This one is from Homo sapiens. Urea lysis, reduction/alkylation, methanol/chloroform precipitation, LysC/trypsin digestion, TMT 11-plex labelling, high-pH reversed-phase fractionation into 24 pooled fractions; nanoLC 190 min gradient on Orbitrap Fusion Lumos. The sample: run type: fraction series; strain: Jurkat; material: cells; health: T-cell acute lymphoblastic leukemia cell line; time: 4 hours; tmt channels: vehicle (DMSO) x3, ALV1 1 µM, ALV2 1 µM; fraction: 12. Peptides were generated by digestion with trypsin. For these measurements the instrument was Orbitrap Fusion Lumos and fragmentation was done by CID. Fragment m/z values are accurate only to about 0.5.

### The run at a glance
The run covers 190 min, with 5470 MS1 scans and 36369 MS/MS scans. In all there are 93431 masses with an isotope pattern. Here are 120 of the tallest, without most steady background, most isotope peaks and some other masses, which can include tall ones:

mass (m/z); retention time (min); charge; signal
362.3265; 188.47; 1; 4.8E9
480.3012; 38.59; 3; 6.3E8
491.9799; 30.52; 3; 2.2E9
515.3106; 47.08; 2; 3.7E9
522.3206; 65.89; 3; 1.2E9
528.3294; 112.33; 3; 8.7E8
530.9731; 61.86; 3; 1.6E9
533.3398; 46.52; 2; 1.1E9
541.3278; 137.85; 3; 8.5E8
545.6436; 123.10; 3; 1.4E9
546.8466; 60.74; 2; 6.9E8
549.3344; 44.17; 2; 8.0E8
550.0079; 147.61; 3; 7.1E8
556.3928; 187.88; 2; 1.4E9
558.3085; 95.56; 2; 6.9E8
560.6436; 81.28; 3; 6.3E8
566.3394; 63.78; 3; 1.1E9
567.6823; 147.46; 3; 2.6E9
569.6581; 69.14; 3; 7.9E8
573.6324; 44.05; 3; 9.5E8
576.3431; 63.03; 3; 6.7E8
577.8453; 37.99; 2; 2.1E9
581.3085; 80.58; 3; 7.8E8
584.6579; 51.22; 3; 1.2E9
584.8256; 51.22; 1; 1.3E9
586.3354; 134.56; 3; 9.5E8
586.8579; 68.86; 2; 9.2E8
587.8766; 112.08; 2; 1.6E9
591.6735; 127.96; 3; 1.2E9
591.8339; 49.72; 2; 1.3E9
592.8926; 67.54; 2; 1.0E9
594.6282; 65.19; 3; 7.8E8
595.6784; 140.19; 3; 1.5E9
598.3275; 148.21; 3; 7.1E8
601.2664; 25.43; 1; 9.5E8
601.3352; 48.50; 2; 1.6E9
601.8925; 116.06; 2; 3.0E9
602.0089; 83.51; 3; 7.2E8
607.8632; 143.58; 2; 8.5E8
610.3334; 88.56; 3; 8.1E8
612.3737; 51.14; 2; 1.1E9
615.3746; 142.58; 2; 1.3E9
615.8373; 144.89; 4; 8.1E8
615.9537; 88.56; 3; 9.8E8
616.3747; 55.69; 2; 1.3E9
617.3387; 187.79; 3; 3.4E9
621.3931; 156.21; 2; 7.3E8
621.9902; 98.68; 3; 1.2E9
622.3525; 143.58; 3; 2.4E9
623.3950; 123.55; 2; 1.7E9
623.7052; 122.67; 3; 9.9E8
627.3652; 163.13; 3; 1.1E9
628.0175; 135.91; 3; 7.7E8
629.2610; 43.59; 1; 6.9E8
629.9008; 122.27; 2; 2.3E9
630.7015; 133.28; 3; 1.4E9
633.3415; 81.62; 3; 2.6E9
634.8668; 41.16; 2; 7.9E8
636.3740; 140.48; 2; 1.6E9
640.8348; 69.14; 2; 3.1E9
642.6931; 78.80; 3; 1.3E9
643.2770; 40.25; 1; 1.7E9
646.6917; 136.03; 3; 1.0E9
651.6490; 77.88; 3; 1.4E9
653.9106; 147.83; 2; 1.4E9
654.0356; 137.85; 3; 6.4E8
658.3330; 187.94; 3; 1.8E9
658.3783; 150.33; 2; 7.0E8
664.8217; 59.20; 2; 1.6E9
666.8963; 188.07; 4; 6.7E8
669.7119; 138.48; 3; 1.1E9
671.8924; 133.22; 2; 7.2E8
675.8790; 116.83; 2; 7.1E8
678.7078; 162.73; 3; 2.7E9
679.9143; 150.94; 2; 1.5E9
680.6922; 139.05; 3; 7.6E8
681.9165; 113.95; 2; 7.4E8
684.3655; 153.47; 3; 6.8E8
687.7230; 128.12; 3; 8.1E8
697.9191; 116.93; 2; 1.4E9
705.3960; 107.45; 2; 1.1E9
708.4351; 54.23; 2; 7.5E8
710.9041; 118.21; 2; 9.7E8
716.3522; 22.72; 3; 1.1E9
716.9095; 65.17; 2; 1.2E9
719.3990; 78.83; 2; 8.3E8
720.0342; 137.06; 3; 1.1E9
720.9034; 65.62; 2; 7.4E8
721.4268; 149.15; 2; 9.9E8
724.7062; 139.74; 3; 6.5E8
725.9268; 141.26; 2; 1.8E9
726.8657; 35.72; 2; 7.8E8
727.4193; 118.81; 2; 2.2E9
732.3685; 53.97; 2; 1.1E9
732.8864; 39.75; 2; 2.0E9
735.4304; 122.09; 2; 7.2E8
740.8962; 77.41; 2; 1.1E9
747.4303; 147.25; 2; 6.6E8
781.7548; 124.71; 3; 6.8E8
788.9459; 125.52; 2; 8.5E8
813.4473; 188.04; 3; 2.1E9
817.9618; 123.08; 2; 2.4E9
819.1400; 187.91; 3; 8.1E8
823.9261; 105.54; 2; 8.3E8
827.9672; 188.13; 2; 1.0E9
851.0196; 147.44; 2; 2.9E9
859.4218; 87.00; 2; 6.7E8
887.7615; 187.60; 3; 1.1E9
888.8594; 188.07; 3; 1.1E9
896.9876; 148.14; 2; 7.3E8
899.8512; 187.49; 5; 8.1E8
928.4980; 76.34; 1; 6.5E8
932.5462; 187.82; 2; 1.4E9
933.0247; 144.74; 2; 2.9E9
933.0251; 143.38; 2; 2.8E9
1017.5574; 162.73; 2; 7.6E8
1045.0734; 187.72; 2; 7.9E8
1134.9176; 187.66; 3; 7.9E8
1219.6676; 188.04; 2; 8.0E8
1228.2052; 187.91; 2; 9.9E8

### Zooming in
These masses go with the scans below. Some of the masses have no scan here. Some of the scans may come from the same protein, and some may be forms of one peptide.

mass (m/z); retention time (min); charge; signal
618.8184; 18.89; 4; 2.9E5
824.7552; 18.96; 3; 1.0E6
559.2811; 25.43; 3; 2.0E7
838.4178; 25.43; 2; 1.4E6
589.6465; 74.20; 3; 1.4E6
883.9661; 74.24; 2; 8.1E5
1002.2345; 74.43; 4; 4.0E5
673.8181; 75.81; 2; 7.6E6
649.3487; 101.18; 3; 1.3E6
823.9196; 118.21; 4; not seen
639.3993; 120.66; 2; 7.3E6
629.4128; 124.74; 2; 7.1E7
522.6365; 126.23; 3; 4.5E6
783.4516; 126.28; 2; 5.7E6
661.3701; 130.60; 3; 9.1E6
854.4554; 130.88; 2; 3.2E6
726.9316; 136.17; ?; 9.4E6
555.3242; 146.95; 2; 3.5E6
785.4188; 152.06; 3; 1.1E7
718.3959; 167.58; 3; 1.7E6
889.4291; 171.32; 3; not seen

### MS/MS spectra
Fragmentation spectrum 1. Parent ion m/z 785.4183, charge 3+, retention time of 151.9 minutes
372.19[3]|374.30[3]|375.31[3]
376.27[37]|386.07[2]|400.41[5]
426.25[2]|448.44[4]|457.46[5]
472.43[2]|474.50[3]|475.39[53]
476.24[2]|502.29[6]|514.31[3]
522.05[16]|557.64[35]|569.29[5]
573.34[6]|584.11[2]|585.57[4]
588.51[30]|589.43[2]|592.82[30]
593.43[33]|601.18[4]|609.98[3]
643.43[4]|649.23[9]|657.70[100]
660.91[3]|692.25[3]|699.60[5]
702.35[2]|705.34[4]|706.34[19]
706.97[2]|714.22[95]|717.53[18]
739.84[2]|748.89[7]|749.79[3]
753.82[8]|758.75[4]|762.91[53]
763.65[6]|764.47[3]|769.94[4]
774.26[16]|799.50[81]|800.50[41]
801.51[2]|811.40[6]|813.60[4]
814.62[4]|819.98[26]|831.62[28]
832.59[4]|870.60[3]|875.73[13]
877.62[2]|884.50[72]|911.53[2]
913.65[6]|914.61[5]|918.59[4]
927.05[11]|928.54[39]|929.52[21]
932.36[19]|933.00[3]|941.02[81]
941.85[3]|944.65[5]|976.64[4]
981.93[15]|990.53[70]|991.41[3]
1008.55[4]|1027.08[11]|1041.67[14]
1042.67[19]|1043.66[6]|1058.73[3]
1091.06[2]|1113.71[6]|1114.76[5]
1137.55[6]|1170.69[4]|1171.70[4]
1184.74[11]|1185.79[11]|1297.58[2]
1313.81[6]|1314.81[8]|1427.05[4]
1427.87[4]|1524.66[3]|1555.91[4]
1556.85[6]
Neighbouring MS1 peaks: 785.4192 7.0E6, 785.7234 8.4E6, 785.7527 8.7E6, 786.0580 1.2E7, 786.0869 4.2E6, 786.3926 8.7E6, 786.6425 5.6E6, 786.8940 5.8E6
Interpreted peaks:
374.30 → y3
502.29 → y4
573.34 → y5
702.35 → y6
799.50 → y7
928.54 → y8
1041.67 → y9
1170.69 → y10
472.43 → b2
585.57 → b3
913.65 → b6
1042.67 → b7
1113.71 → b8
1184.74 → b9
592.82 → b9²⁺
1313.81 → b10
657.70 → b10²⁺
1427.05 → b11
714.22 → b11²⁺
1555.91 → b12
927.05 → b15²⁺
911.53 → y8-NH3
557.64 → a3 or b8²⁺
929.52 → y8 M+1
1043.66 → b7 M+1
1427.87 → b11 M+1
Best hit: [TMT6plex]-LELQSLEAAEIEPEAQAQR, 99%
Protein: Serine/threonine-protein kinase 11-interacting protein (STK11IP, Q8N1F8)

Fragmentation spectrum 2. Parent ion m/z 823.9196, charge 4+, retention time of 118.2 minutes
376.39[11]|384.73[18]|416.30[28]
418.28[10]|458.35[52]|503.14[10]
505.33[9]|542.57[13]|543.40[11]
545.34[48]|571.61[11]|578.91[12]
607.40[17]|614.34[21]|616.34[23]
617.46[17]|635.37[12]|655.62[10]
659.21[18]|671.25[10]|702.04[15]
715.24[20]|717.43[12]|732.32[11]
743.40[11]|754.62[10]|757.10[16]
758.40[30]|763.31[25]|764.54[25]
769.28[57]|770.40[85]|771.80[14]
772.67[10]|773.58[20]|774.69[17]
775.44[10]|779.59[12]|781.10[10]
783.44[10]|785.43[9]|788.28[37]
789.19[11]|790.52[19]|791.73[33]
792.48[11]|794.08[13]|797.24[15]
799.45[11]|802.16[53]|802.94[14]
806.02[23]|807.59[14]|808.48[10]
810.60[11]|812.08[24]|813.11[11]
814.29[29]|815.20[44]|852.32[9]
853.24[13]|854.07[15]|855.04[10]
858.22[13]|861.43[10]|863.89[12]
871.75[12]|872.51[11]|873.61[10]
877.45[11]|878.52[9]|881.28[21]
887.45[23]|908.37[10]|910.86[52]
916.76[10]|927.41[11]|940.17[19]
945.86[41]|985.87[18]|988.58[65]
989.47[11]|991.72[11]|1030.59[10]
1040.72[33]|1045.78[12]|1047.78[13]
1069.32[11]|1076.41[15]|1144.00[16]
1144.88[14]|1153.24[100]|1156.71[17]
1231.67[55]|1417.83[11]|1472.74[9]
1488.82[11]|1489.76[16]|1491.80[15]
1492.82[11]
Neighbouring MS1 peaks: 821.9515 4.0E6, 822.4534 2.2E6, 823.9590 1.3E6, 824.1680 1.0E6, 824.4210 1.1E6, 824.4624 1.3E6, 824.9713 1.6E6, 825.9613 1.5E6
Interpreted peaks:
458.35 → y4
545.34 → y5
616.34 → y6
790.52 → y8
861.43 → y9
1040.72 → y22²⁺
1069.32 → y23²⁺
1153.24 → y25²⁺
418.28 → b2
614.34 → b4
988.58 → b8
1156.71 → b10
887.45 → b17²⁺
989.47 → b8 M+1
Best hit: [TMT6plex]-TSPVTASDPAGPSYAAATLQASSAASSASPVSR, 90%
Protein: DNA repair protein XRCC1 (XRCC1, P18887)

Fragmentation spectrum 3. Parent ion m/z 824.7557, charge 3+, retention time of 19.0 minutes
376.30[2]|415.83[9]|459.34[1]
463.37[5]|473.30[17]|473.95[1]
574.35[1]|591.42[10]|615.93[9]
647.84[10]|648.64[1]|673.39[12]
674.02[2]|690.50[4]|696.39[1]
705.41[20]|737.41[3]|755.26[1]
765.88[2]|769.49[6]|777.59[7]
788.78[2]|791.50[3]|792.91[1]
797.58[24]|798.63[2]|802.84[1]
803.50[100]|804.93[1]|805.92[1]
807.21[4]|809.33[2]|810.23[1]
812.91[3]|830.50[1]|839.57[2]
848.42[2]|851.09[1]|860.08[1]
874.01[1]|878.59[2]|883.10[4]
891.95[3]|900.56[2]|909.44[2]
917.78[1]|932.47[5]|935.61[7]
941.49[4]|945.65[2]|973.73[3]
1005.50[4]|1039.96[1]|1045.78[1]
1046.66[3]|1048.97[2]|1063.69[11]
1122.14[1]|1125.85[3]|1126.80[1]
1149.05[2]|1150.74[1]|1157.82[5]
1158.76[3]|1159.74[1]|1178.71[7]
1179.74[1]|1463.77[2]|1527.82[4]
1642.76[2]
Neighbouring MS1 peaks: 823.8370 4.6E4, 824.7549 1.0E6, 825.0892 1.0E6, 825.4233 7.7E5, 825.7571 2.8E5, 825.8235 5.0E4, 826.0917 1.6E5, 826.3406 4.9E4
Interpreted peaks:
376.30 → y1
463.37 → y2
591.42 → y3
690.50 → y4
777.59 → y5
878.59 → y6
935.61 → y7
1063.69 → y8
1178.71 → y9
1527.82 → y12
415.83 → b4²⁺
473.30 → b5²⁺
705.41 → b9²⁺
769.49 → b10²⁺
891.95 → b13²⁺
941.49 → b14²⁺
1005.50 → b15²⁺
673.39 → y4-NH3
1046.66 → y8-NH3
812.91 → y13-H2O²⁺
839.57 → b12-H2O²⁺
883.10 → b13-H2O²⁺
932.47 → b14-H2O²⁺
Best hit: [TMT6plex]-GK[TMT6plex]ADDM[Oxidation]SDDQGTSVQSK[TMT6plex], 99%
Protein: Chromatin assembly factor 1 subunit A (CHAF1A, Q13111)

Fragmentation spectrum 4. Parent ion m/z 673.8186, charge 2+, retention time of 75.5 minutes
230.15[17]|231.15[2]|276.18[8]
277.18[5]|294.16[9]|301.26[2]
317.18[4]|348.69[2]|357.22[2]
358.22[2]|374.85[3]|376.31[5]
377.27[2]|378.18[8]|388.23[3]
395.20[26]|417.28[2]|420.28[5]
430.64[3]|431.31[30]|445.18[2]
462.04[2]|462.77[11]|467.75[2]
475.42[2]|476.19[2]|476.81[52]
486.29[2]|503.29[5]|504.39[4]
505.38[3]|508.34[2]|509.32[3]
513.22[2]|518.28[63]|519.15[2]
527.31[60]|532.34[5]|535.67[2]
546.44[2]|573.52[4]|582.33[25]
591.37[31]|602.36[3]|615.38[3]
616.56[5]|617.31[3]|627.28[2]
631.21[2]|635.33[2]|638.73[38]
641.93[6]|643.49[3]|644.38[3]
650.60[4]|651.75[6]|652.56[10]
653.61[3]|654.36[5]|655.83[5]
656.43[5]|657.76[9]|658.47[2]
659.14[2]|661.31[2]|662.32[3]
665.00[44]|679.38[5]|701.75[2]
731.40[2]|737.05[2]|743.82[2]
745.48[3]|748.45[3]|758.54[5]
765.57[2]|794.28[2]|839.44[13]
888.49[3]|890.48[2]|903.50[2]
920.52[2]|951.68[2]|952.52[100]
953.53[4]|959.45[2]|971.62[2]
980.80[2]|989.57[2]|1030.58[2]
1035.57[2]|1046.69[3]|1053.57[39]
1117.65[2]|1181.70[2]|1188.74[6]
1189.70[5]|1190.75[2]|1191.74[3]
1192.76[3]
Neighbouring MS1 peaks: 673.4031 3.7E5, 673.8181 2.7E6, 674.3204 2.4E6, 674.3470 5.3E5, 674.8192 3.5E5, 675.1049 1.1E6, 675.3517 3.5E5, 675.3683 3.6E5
Interpreted peaks:
294.16 → y2
395.20 → y3
508.34 → y4
1030.58 → y9
317.18 → b1
388.23 → b2
532.34 → b4
679.38 → b5
839.44 → b6
952.52 → b7
1053.57 → b8
276.18 → y2-H2O
378.18 → y3-NH3
417.28 → a3
665.00 → parent-H2O²⁺
953.53 → b7 M+1
Best hit: [TMT6plex]-SAGSM[Oxidation]C[Carbamidomethyl]ITQF, 99%
Protein: Chromatin assembly factor 1 subunit A (CHAF1A, Q13111)

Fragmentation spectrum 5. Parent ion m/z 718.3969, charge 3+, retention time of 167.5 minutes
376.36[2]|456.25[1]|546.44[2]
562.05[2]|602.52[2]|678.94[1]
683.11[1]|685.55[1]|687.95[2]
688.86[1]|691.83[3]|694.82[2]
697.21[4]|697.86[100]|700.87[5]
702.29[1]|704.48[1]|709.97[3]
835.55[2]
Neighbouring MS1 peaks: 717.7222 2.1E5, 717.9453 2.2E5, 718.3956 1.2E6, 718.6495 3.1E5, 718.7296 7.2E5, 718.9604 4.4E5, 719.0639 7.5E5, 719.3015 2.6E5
Interpreted peaks: -
Best hit: no reliable match

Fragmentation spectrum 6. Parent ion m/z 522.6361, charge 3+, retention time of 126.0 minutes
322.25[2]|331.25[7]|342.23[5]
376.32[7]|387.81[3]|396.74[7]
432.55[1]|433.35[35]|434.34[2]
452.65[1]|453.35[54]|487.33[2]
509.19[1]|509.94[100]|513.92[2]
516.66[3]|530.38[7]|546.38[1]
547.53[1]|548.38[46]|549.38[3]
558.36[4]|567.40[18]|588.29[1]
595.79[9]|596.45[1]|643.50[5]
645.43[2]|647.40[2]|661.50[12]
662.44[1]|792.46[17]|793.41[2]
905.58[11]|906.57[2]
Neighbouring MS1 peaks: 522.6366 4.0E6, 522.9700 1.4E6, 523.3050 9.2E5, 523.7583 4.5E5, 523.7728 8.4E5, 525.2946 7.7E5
Interpreted peaks:
376.32 → y1
433.35 → y2
548.38 → y3
661.50 → y4
331.25 → y4²⁺
487.33 → b3
645.43 → b5
792.46 → b6
396.74 → b6²⁺
905.58 → b7
453.35 → b7²⁺
509.94 → b8²⁺
595.79 → b10²⁺
530.38 → y3-H2O
643.50 → y4-H2O
558.36 → b9-H2O²⁺
516.66 → parent-H2O³⁺
434.34 → y2 M+1
549.38 → y3 M+1
662.44 → y4 M+1
793.41 → b6 M+1
906.57 → b7 M+1
Best hit: [TMT6plex]-DAATGFLLDGK[TMT6plex], 99%
Protein: Serine/threonine-protein kinase 11-interacting protein (STK11IP, Q8N1F8)

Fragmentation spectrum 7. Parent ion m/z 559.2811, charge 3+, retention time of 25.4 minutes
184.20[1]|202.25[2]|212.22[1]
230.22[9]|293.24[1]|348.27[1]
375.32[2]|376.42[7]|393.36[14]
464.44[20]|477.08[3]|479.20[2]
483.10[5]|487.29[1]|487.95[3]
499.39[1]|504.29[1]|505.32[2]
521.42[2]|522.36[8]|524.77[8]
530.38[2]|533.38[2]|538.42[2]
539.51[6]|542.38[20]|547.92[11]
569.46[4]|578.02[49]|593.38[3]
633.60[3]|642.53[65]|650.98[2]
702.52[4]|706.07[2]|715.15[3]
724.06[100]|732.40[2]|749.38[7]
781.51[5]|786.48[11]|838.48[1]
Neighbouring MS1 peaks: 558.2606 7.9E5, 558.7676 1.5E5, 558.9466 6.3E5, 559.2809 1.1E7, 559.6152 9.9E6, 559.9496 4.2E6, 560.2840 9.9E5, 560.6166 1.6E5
Interpreted peaks:
376.42 → y1
539.51 → y2
702.52 → y3
464.44 → y5²⁺
542.38 → y6²⁺
578.02 → y7²⁺
642.53 → y8²⁺
724.06 → y9²⁺
483.10 → y9³⁺
781.51 → y10²⁺
230.22 → b2
393.36 → b3
522.36 → b4
593.38 → b5
749.38 → b6
487.95 → b8²⁺
650.98 → b10²⁺
633.60 → y8-H2O²⁺
715.15 → y9-H2O²⁺
505.32 → b4-NH3
Best hit: NDYEARPQYYK[TMT6plex], 99%
Protein: Protein diaphanous homolog 1 (DIAPH1, O60610)

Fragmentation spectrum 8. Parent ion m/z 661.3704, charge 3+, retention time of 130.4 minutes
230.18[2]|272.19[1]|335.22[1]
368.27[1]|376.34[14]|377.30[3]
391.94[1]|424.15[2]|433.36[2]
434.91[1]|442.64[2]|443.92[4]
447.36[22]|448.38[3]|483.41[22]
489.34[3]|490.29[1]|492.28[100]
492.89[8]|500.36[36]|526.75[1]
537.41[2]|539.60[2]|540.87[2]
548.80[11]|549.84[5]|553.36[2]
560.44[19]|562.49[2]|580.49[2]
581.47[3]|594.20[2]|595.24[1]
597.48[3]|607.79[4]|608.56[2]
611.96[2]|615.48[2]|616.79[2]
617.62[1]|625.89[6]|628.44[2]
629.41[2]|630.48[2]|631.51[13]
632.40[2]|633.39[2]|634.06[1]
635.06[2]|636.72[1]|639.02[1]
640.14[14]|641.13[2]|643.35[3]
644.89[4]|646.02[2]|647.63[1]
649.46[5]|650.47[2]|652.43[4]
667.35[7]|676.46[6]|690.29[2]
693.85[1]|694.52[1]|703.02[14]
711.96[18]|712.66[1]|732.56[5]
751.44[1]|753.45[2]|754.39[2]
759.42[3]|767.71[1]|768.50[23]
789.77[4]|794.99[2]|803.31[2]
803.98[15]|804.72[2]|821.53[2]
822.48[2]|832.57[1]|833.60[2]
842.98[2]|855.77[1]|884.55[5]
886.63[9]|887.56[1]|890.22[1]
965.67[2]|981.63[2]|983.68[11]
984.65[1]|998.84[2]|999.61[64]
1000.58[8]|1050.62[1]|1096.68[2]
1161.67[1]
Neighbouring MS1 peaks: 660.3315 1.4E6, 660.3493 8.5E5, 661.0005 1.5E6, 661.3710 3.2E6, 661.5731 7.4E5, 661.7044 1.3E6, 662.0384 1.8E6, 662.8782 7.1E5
Interpreted peaks:
376.34 → y1
447.36 → y2
560.44 → y3
631.51 → y4
732.56 → y5
886.63 → y7
443.92 → y7²⁺
983.68 → y8
492.28 → y8²⁺
884.55 → b5
999.61 → b6
500.36 → b6²⁺
1096.68 → b7
548.80 → b7²⁺
597.48 → b8²⁺
625.89 → b9²⁺
676.46 → b10²⁺
711.96 → b11²⁺
768.50 → b12²⁺
803.98 → b13²⁺
965.67 → y8-H2O
483.41 → y8-H2O²⁺
667.35 → b10-H2O²⁺
703.02 → b11-H2O²⁺
759.42 → b12-H2O²⁺
448.38 → y2 M+1
632.40 → y4 M+1
887.56 → y7 M+1
984.65 → y8 M+1
1000.58 → b6 M+1
Best hit: [TMT6plex]-WHSLMDPPGTALAK[TMT6plex], 99%
Protein: Mediator of RNA polymerase II transcription subunit 24 (MED24, O75448)

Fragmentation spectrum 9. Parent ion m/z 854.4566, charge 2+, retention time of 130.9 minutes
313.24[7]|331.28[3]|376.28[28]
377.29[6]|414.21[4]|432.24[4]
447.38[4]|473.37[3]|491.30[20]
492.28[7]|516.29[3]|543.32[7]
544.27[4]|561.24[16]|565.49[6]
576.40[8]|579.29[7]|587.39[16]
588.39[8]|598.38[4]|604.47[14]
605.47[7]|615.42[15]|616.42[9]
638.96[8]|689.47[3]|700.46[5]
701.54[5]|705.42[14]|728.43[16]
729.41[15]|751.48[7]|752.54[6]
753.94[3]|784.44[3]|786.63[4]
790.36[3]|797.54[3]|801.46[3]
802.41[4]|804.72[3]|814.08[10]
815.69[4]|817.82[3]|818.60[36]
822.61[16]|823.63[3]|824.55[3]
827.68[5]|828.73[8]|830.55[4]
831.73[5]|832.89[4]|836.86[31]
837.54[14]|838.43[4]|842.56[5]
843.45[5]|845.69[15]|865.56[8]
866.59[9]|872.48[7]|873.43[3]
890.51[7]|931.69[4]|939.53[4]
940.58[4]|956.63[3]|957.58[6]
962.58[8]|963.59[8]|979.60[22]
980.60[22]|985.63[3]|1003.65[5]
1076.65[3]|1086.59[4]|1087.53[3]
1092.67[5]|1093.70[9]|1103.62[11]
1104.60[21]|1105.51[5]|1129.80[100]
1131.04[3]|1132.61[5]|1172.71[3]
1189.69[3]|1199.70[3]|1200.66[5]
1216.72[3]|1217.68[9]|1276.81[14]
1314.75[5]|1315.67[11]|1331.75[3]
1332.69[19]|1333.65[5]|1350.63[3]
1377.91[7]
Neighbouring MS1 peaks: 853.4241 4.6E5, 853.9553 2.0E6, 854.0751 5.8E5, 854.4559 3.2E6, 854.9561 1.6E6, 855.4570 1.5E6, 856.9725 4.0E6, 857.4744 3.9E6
Interpreted peaks:
376.28 → y1
447.38 → y2
576.40 → y3
705.42 → y4
818.60 → y5
931.69 → y6
1129.80 → y8
1276.81 → y9
638.96 → y9²⁺
1377.91 → y10
689.47 → y10²⁺
797.54 → y12²⁺
331.28 → b3
432.24 → b4
579.29 → b5
890.51 → b8
1003.65 → b9
1132.61 → b10
1332.69 → b12
313.24 → b3-H2O
414.21 → b4-H2O
561.24 → b5-H2O
872.48 → b8-H2O
985.63 → b9-H2O
1314.75 → b12-H2O
1315.67 → b12-NH3
1104.60 → a10
845.69 → parent-H2O²⁺
377.29 → y1 M+1
1333.65 → b12 M+1
Best hit: NSETFPTILEEAK[TMT6plex], 99%
Protein: Protein diaphanous homolog 1 (DIAPH1, O60610)

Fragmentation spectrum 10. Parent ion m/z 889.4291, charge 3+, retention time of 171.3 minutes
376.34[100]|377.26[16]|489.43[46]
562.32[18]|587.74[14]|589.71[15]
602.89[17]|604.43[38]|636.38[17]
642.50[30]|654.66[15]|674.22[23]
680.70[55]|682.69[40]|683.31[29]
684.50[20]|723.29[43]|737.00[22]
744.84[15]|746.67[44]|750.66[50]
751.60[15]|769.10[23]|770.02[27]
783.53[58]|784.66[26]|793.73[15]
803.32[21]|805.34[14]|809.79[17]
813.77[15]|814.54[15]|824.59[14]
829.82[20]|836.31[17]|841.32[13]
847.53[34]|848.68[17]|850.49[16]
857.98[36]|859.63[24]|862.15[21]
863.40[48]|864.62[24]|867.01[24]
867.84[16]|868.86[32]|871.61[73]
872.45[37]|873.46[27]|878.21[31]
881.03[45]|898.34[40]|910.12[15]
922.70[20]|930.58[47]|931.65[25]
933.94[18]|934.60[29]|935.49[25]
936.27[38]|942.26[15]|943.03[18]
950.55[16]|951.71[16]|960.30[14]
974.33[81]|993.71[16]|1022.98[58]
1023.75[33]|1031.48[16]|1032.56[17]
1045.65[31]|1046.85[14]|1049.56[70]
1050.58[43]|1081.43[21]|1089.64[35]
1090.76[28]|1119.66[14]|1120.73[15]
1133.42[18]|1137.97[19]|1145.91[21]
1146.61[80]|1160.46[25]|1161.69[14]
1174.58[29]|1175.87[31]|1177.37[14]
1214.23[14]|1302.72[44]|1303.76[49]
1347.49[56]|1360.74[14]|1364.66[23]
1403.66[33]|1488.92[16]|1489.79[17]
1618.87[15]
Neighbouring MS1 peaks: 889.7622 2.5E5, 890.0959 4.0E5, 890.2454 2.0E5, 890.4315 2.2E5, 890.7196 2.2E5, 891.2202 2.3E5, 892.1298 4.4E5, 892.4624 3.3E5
Interpreted peaks:
376.34 → y1
489.43 → y2
604.43 → y3
847.53 → y4
934.60 → y5
1049.56 → y6
1364.66 → y9
682.69 → y9²⁺
746.67 → y10²⁺
868.86 → y12²⁺
783.53 → b5
930.58 → b6
1045.65 → b7
1174.58 → b8
1302.72 → b9
680.70 → b10²⁺
1488.92 → b11
744.84 → b11²⁺
867.01 → b13²⁺
1089.64 → b16²⁺
1031.48 → y6-H2O
857.98 → b13-H2O²⁺
1022.98 → b15-H2O²⁺
377.26 → y1 M+1
784.66 → b5 M+1
848.68 → y4 M+1
931.65 → b6 M+1
1050.58 → y6 M+1
1489.79 → b11 M+1
Best hit: [TMT6plex]-VQLNVFDEQGEEDSY[Phospho]DLK[TMT6plex], 70% / [TMT6plex]-VQLNVFDEQGEEDS[Phospho]YDLK[TMT6plex], 30%
Protein: Protein diaphanous homolog 1 (DIAPH1, O60610)

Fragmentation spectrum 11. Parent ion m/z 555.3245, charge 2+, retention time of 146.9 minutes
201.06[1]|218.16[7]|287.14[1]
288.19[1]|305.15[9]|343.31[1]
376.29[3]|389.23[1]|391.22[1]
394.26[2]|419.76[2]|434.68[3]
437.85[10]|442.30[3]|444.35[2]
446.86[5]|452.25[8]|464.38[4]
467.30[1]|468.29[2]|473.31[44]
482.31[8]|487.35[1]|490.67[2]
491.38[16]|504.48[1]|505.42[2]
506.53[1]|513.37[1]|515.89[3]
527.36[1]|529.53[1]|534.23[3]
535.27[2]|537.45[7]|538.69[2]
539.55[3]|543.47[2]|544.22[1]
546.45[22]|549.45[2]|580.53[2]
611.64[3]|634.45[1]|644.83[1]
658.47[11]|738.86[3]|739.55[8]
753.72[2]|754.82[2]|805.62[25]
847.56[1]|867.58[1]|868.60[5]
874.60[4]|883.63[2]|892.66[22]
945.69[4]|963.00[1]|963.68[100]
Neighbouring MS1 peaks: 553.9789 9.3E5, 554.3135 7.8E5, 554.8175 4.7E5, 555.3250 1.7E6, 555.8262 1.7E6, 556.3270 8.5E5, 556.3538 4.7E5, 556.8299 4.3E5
Interpreted peaks:
218.16 → y2
305.15 → y3
452.25 → y4
444.35 → b2
658.47 → b4
805.62 → b5
892.66 → b6
963.68 → b7
539.55 → b3-H2O
874.60 → b6-H2O
945.69 → b7-H2O
546.45 → parent-H2O²⁺
Best hit: [TMT6plex]-LTLTFSAQ, 99%
Protein: Protein diaphanous homolog 1 (DIAPH1, O60610)

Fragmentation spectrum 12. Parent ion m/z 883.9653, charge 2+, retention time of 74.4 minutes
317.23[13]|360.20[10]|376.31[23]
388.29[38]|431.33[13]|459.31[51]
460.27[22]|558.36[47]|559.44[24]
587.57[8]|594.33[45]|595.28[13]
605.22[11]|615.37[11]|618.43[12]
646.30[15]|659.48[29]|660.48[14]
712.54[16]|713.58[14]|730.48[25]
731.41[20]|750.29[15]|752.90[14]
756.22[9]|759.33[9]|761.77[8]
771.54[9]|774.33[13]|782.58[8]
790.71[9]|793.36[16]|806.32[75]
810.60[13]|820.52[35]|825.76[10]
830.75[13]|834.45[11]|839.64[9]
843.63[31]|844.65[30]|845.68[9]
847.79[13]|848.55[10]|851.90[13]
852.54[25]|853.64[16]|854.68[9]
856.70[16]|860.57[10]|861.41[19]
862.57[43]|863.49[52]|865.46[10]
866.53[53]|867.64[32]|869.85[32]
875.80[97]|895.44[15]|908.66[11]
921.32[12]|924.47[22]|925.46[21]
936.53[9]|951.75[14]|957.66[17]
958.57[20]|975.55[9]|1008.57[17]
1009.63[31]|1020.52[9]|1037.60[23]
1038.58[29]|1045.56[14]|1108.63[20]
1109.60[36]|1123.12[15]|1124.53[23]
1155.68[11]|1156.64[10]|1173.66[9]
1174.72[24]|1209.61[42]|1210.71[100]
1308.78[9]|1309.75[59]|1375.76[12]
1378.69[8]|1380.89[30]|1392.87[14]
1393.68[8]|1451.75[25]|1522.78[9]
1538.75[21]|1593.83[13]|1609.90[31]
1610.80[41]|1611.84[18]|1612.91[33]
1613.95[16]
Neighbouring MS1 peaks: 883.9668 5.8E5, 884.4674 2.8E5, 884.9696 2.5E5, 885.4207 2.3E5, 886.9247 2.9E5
Interpreted peaks:
594.33 → y5
924.47 → y8
1037.60 → y9
1108.63 → y10
1209.61 → y11
1308.78 → y12
317.23 → b1
388.29 → b2
459.31 → b3
558.36 → b4
659.48 → b5
730.48 → b6
843.63 → b7
957.66 → b8
1173.66 → b10
793.36 → y7-NH3
1020.52 → y9-NH3
712.54 → b6-H2O
1155.68 → b10-H2O
360.20 → a2
431.33 → a3
875.80 → parent-NH3²⁺
460.27 → b3 M+1
595.28 → y5 M+1
660.48 → b5 M+1
Best hit: [TMT6plex]-SAAVTALNSESNFAR, 99%
Protein: Citrate synthase, mitochondrial (CS, O75390)

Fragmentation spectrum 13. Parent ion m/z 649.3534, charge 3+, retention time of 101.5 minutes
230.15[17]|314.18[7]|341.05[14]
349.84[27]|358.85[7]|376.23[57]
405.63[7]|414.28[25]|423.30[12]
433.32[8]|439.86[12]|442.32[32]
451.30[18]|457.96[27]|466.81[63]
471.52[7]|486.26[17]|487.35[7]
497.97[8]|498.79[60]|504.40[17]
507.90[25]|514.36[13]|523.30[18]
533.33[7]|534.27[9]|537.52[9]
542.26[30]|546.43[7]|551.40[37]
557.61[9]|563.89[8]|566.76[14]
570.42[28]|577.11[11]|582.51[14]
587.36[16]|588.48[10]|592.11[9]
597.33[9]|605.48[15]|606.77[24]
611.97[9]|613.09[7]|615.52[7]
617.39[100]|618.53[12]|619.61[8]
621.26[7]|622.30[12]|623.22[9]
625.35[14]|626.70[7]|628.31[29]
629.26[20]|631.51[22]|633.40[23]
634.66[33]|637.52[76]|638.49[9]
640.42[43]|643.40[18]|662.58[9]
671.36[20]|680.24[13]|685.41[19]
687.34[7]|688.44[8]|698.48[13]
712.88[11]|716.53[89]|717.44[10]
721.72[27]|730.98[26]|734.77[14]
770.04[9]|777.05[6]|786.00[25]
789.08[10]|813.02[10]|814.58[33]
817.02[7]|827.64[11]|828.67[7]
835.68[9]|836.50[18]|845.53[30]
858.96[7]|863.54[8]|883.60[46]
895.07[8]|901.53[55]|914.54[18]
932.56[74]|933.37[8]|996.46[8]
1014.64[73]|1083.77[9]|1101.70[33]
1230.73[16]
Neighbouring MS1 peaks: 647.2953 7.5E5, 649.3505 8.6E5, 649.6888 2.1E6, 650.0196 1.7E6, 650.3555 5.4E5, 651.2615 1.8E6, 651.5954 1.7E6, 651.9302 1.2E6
Interpreted peaks:
376.23 → y1
504.40 → y2
605.48 → y3
716.53 → y4
358.85 → y4²⁺
845.53 → y5
423.30 → y5²⁺
932.56 → y6
466.81 → y6²⁺
523.30 → y7²⁺
631.51 → y9²⁺
471.52 → b3
570.42 → b4
685.41 → b5
814.58 → b6
901.53 → b7
451.30 → b7²⁺
1014.64 → b8
507.90 → b8²⁺
1101.70 → b9
551.40 → b9²⁺
1230.73 → b10
671.36 → b11²⁺
786.00 → b13²⁺
698.48 → y4-H2O
914.54 → y6-H2O
442.32 → b7-H2O²⁺
498.79 → b8-H2O²⁺
662.58 → b11-H2O²⁺
712.88 → b12-H2O²⁺
777.05 → b13-H2O²⁺
717.44 → y4 M+1
933.37 → y6 M+1
Best hit: [TMT6plex]-LGAVDESLSEE[Dehydrated]TQK[TMT6plex], 60% / [TMT6plex]-LGAVDESLSE[Dehydrated]ETQK[TMT6plex], 15% / [TMT6plex]-LGAVDESLSEET[Dehydrated]QK[TMT6plex], 10%
Protein: ERO1-like protein alpha (ERO1A, Q96HE7)

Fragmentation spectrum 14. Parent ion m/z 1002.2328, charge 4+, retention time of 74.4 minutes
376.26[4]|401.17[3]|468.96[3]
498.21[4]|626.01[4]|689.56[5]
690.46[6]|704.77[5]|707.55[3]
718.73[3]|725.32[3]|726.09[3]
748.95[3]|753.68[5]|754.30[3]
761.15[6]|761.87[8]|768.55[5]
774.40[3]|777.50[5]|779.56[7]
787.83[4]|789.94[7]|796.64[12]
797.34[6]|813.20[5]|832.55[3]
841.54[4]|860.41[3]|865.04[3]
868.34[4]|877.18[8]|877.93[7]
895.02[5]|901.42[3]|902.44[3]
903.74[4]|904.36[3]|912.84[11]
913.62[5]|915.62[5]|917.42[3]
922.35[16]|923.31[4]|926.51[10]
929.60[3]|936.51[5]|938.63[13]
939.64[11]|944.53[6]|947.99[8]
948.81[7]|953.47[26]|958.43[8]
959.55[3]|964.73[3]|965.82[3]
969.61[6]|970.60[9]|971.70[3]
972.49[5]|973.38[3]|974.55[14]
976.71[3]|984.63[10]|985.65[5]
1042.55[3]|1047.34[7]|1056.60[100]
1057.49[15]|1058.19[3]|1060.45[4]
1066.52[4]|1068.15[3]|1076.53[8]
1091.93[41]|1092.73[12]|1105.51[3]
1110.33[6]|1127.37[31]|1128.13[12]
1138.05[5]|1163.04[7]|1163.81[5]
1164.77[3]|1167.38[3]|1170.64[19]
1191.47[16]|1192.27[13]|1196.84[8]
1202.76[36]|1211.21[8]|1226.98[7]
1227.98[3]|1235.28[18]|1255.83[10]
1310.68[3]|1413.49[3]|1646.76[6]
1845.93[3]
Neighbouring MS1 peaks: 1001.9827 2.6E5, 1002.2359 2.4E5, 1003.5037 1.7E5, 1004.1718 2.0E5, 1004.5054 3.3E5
Interpreted peaks: -
Best hit: no confident match

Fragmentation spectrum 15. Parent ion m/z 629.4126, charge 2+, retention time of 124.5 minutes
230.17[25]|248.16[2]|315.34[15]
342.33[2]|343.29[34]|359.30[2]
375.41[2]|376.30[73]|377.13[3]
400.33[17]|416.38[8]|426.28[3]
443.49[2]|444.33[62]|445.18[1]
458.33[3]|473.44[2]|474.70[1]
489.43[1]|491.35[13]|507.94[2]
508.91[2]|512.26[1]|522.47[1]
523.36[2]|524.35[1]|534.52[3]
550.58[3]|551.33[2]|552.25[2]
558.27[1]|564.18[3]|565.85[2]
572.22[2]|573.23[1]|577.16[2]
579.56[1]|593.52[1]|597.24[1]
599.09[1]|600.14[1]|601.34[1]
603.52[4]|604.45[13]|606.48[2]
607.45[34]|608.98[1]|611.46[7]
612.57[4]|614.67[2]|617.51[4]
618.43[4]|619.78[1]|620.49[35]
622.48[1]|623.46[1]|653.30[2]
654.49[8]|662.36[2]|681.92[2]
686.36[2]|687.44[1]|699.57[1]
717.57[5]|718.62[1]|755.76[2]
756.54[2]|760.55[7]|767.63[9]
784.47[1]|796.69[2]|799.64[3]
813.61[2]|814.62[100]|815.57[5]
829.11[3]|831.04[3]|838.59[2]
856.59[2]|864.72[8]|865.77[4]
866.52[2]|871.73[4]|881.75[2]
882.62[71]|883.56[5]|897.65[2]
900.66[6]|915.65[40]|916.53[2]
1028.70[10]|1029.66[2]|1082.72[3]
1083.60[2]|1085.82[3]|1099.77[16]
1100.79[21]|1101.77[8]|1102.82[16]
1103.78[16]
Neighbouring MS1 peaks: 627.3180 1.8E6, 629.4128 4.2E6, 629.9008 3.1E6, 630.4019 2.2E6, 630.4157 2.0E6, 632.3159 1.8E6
Interpreted peaks:
376.30 → y1
491.35 → y2
604.45 → y3
717.57 → y4
814.62 → y5
915.65 → y6
458.33 → y6²⁺
343.29 → b1
444.33 → b2
654.49 → b4
767.63 → b5
882.62 → b6
426.28 → b2-H2O
523.36 → b3-H2O
864.72 → b6-H2O
315.34 → a1
416.38 → a2
620.49 → parent-H2O²⁺
377.13 → y1 M+1
445.18 → b2 M+1
718.62 → y4 M+1
815.57 → y5 M+1
865.77 → b6-H2O M+1
883.56 → b6 M+1
916.53 → y6 M+1
Best hit: [TMT6plex]-LTPLLDK[TMT6plex], 99%
Protein: Mediator of RNA polymerase II transcription subunit 24 (MED24, O75448)

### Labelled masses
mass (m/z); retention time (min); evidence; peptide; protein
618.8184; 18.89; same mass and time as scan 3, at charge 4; [TMT6plex]-GK[TMT6plex]ADDM[Oxidation]SDDQGTSVQSK[TMT6plex]; CHAF1A
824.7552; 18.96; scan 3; [TMT6plex]-GK[TMT6plex]ADDM[Oxidation]SDDQGTSVQSK[TMT6plex]; CHAF1A
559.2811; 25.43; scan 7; NDYEARPQYYK[TMT6plex]; DIAPH1
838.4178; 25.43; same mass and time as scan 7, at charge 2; NDYEARPQYYK[TMT6plex]; DIAPH1
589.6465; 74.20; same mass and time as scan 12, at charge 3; [TMT6plex]-SAAVTALNSESNFAR; CS
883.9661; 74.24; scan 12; [TMT6plex]-SAAVTALNSESNFAR; CS
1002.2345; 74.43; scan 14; no label; -
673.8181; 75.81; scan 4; [TMT6plex]-SAGSM[Oxidation]C[Carbamidomethyl]ITQF; CHAF1A
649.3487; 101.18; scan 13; [TMT6plex]-LGAVDESLSEE[Dehydrated]TQK[TMT6plex] (site uncertain); ERO1A
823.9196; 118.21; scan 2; [TMT6plex]-TSPVTASDPAGPSYAAATLQASSAASSASPVSR; XRCC1
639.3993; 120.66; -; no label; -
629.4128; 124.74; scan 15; [TMT6plex]-LTPLLDK[TMT6plex]; MED24
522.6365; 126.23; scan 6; [TMT6plex]-DAATGFLLDGK[TMT6plex]; STK11IP
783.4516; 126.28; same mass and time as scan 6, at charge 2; [TMT6plex]-DAATGFLLDGK[TMT6plex]; STK11IP
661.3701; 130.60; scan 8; [TMT6plex]-WHSLMDPPGTALAK[TMT6plex]; MED24
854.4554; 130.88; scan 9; NSETFPTILEEAK[TMT6plex]; DIAPH1
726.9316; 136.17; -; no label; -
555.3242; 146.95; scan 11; [TMT6plex]-LTLTFSAQ; DIAPH1
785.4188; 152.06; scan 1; [TMT6plex]-LELQSLEAAEIEPEAQAQR; STK11IP
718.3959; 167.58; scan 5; no label; -
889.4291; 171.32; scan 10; [TMT6plex]-VQLNVFDEQGEEDSY[Phospho]DLK[TMT6plex] (site uncertain); DIAPH1

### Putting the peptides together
- Scans 1 and 6: 2 peptides of Serine/threonine-protein kinase 11-interacting protein (STK11IP, Q8N1F8). These scans cover residues 311-321 and 580-598 of its 1088 residues.
- Scans 3 and 4: 2 peptides of Chromatin assembly factor 1 subunit A (CHAF1A, Q13111). These scans cover residues 48-64 and 873-882 of its 956 residues.
- Scans 7, 9, 10 and 11: 4 peptides of Protein diaphanous homolog 1 (DIAPH1, O60610). These scans cover residues 360-377, 422-432, 815-822 and 1253-1265 of its 1272 residues.
- Scans 8 and 15: 2 peptides of Mediator of RNA polymerase II transcription subunit 24 (MED24, O75448). These scans cover residues 344-350 and 798-811 of its 989 residues.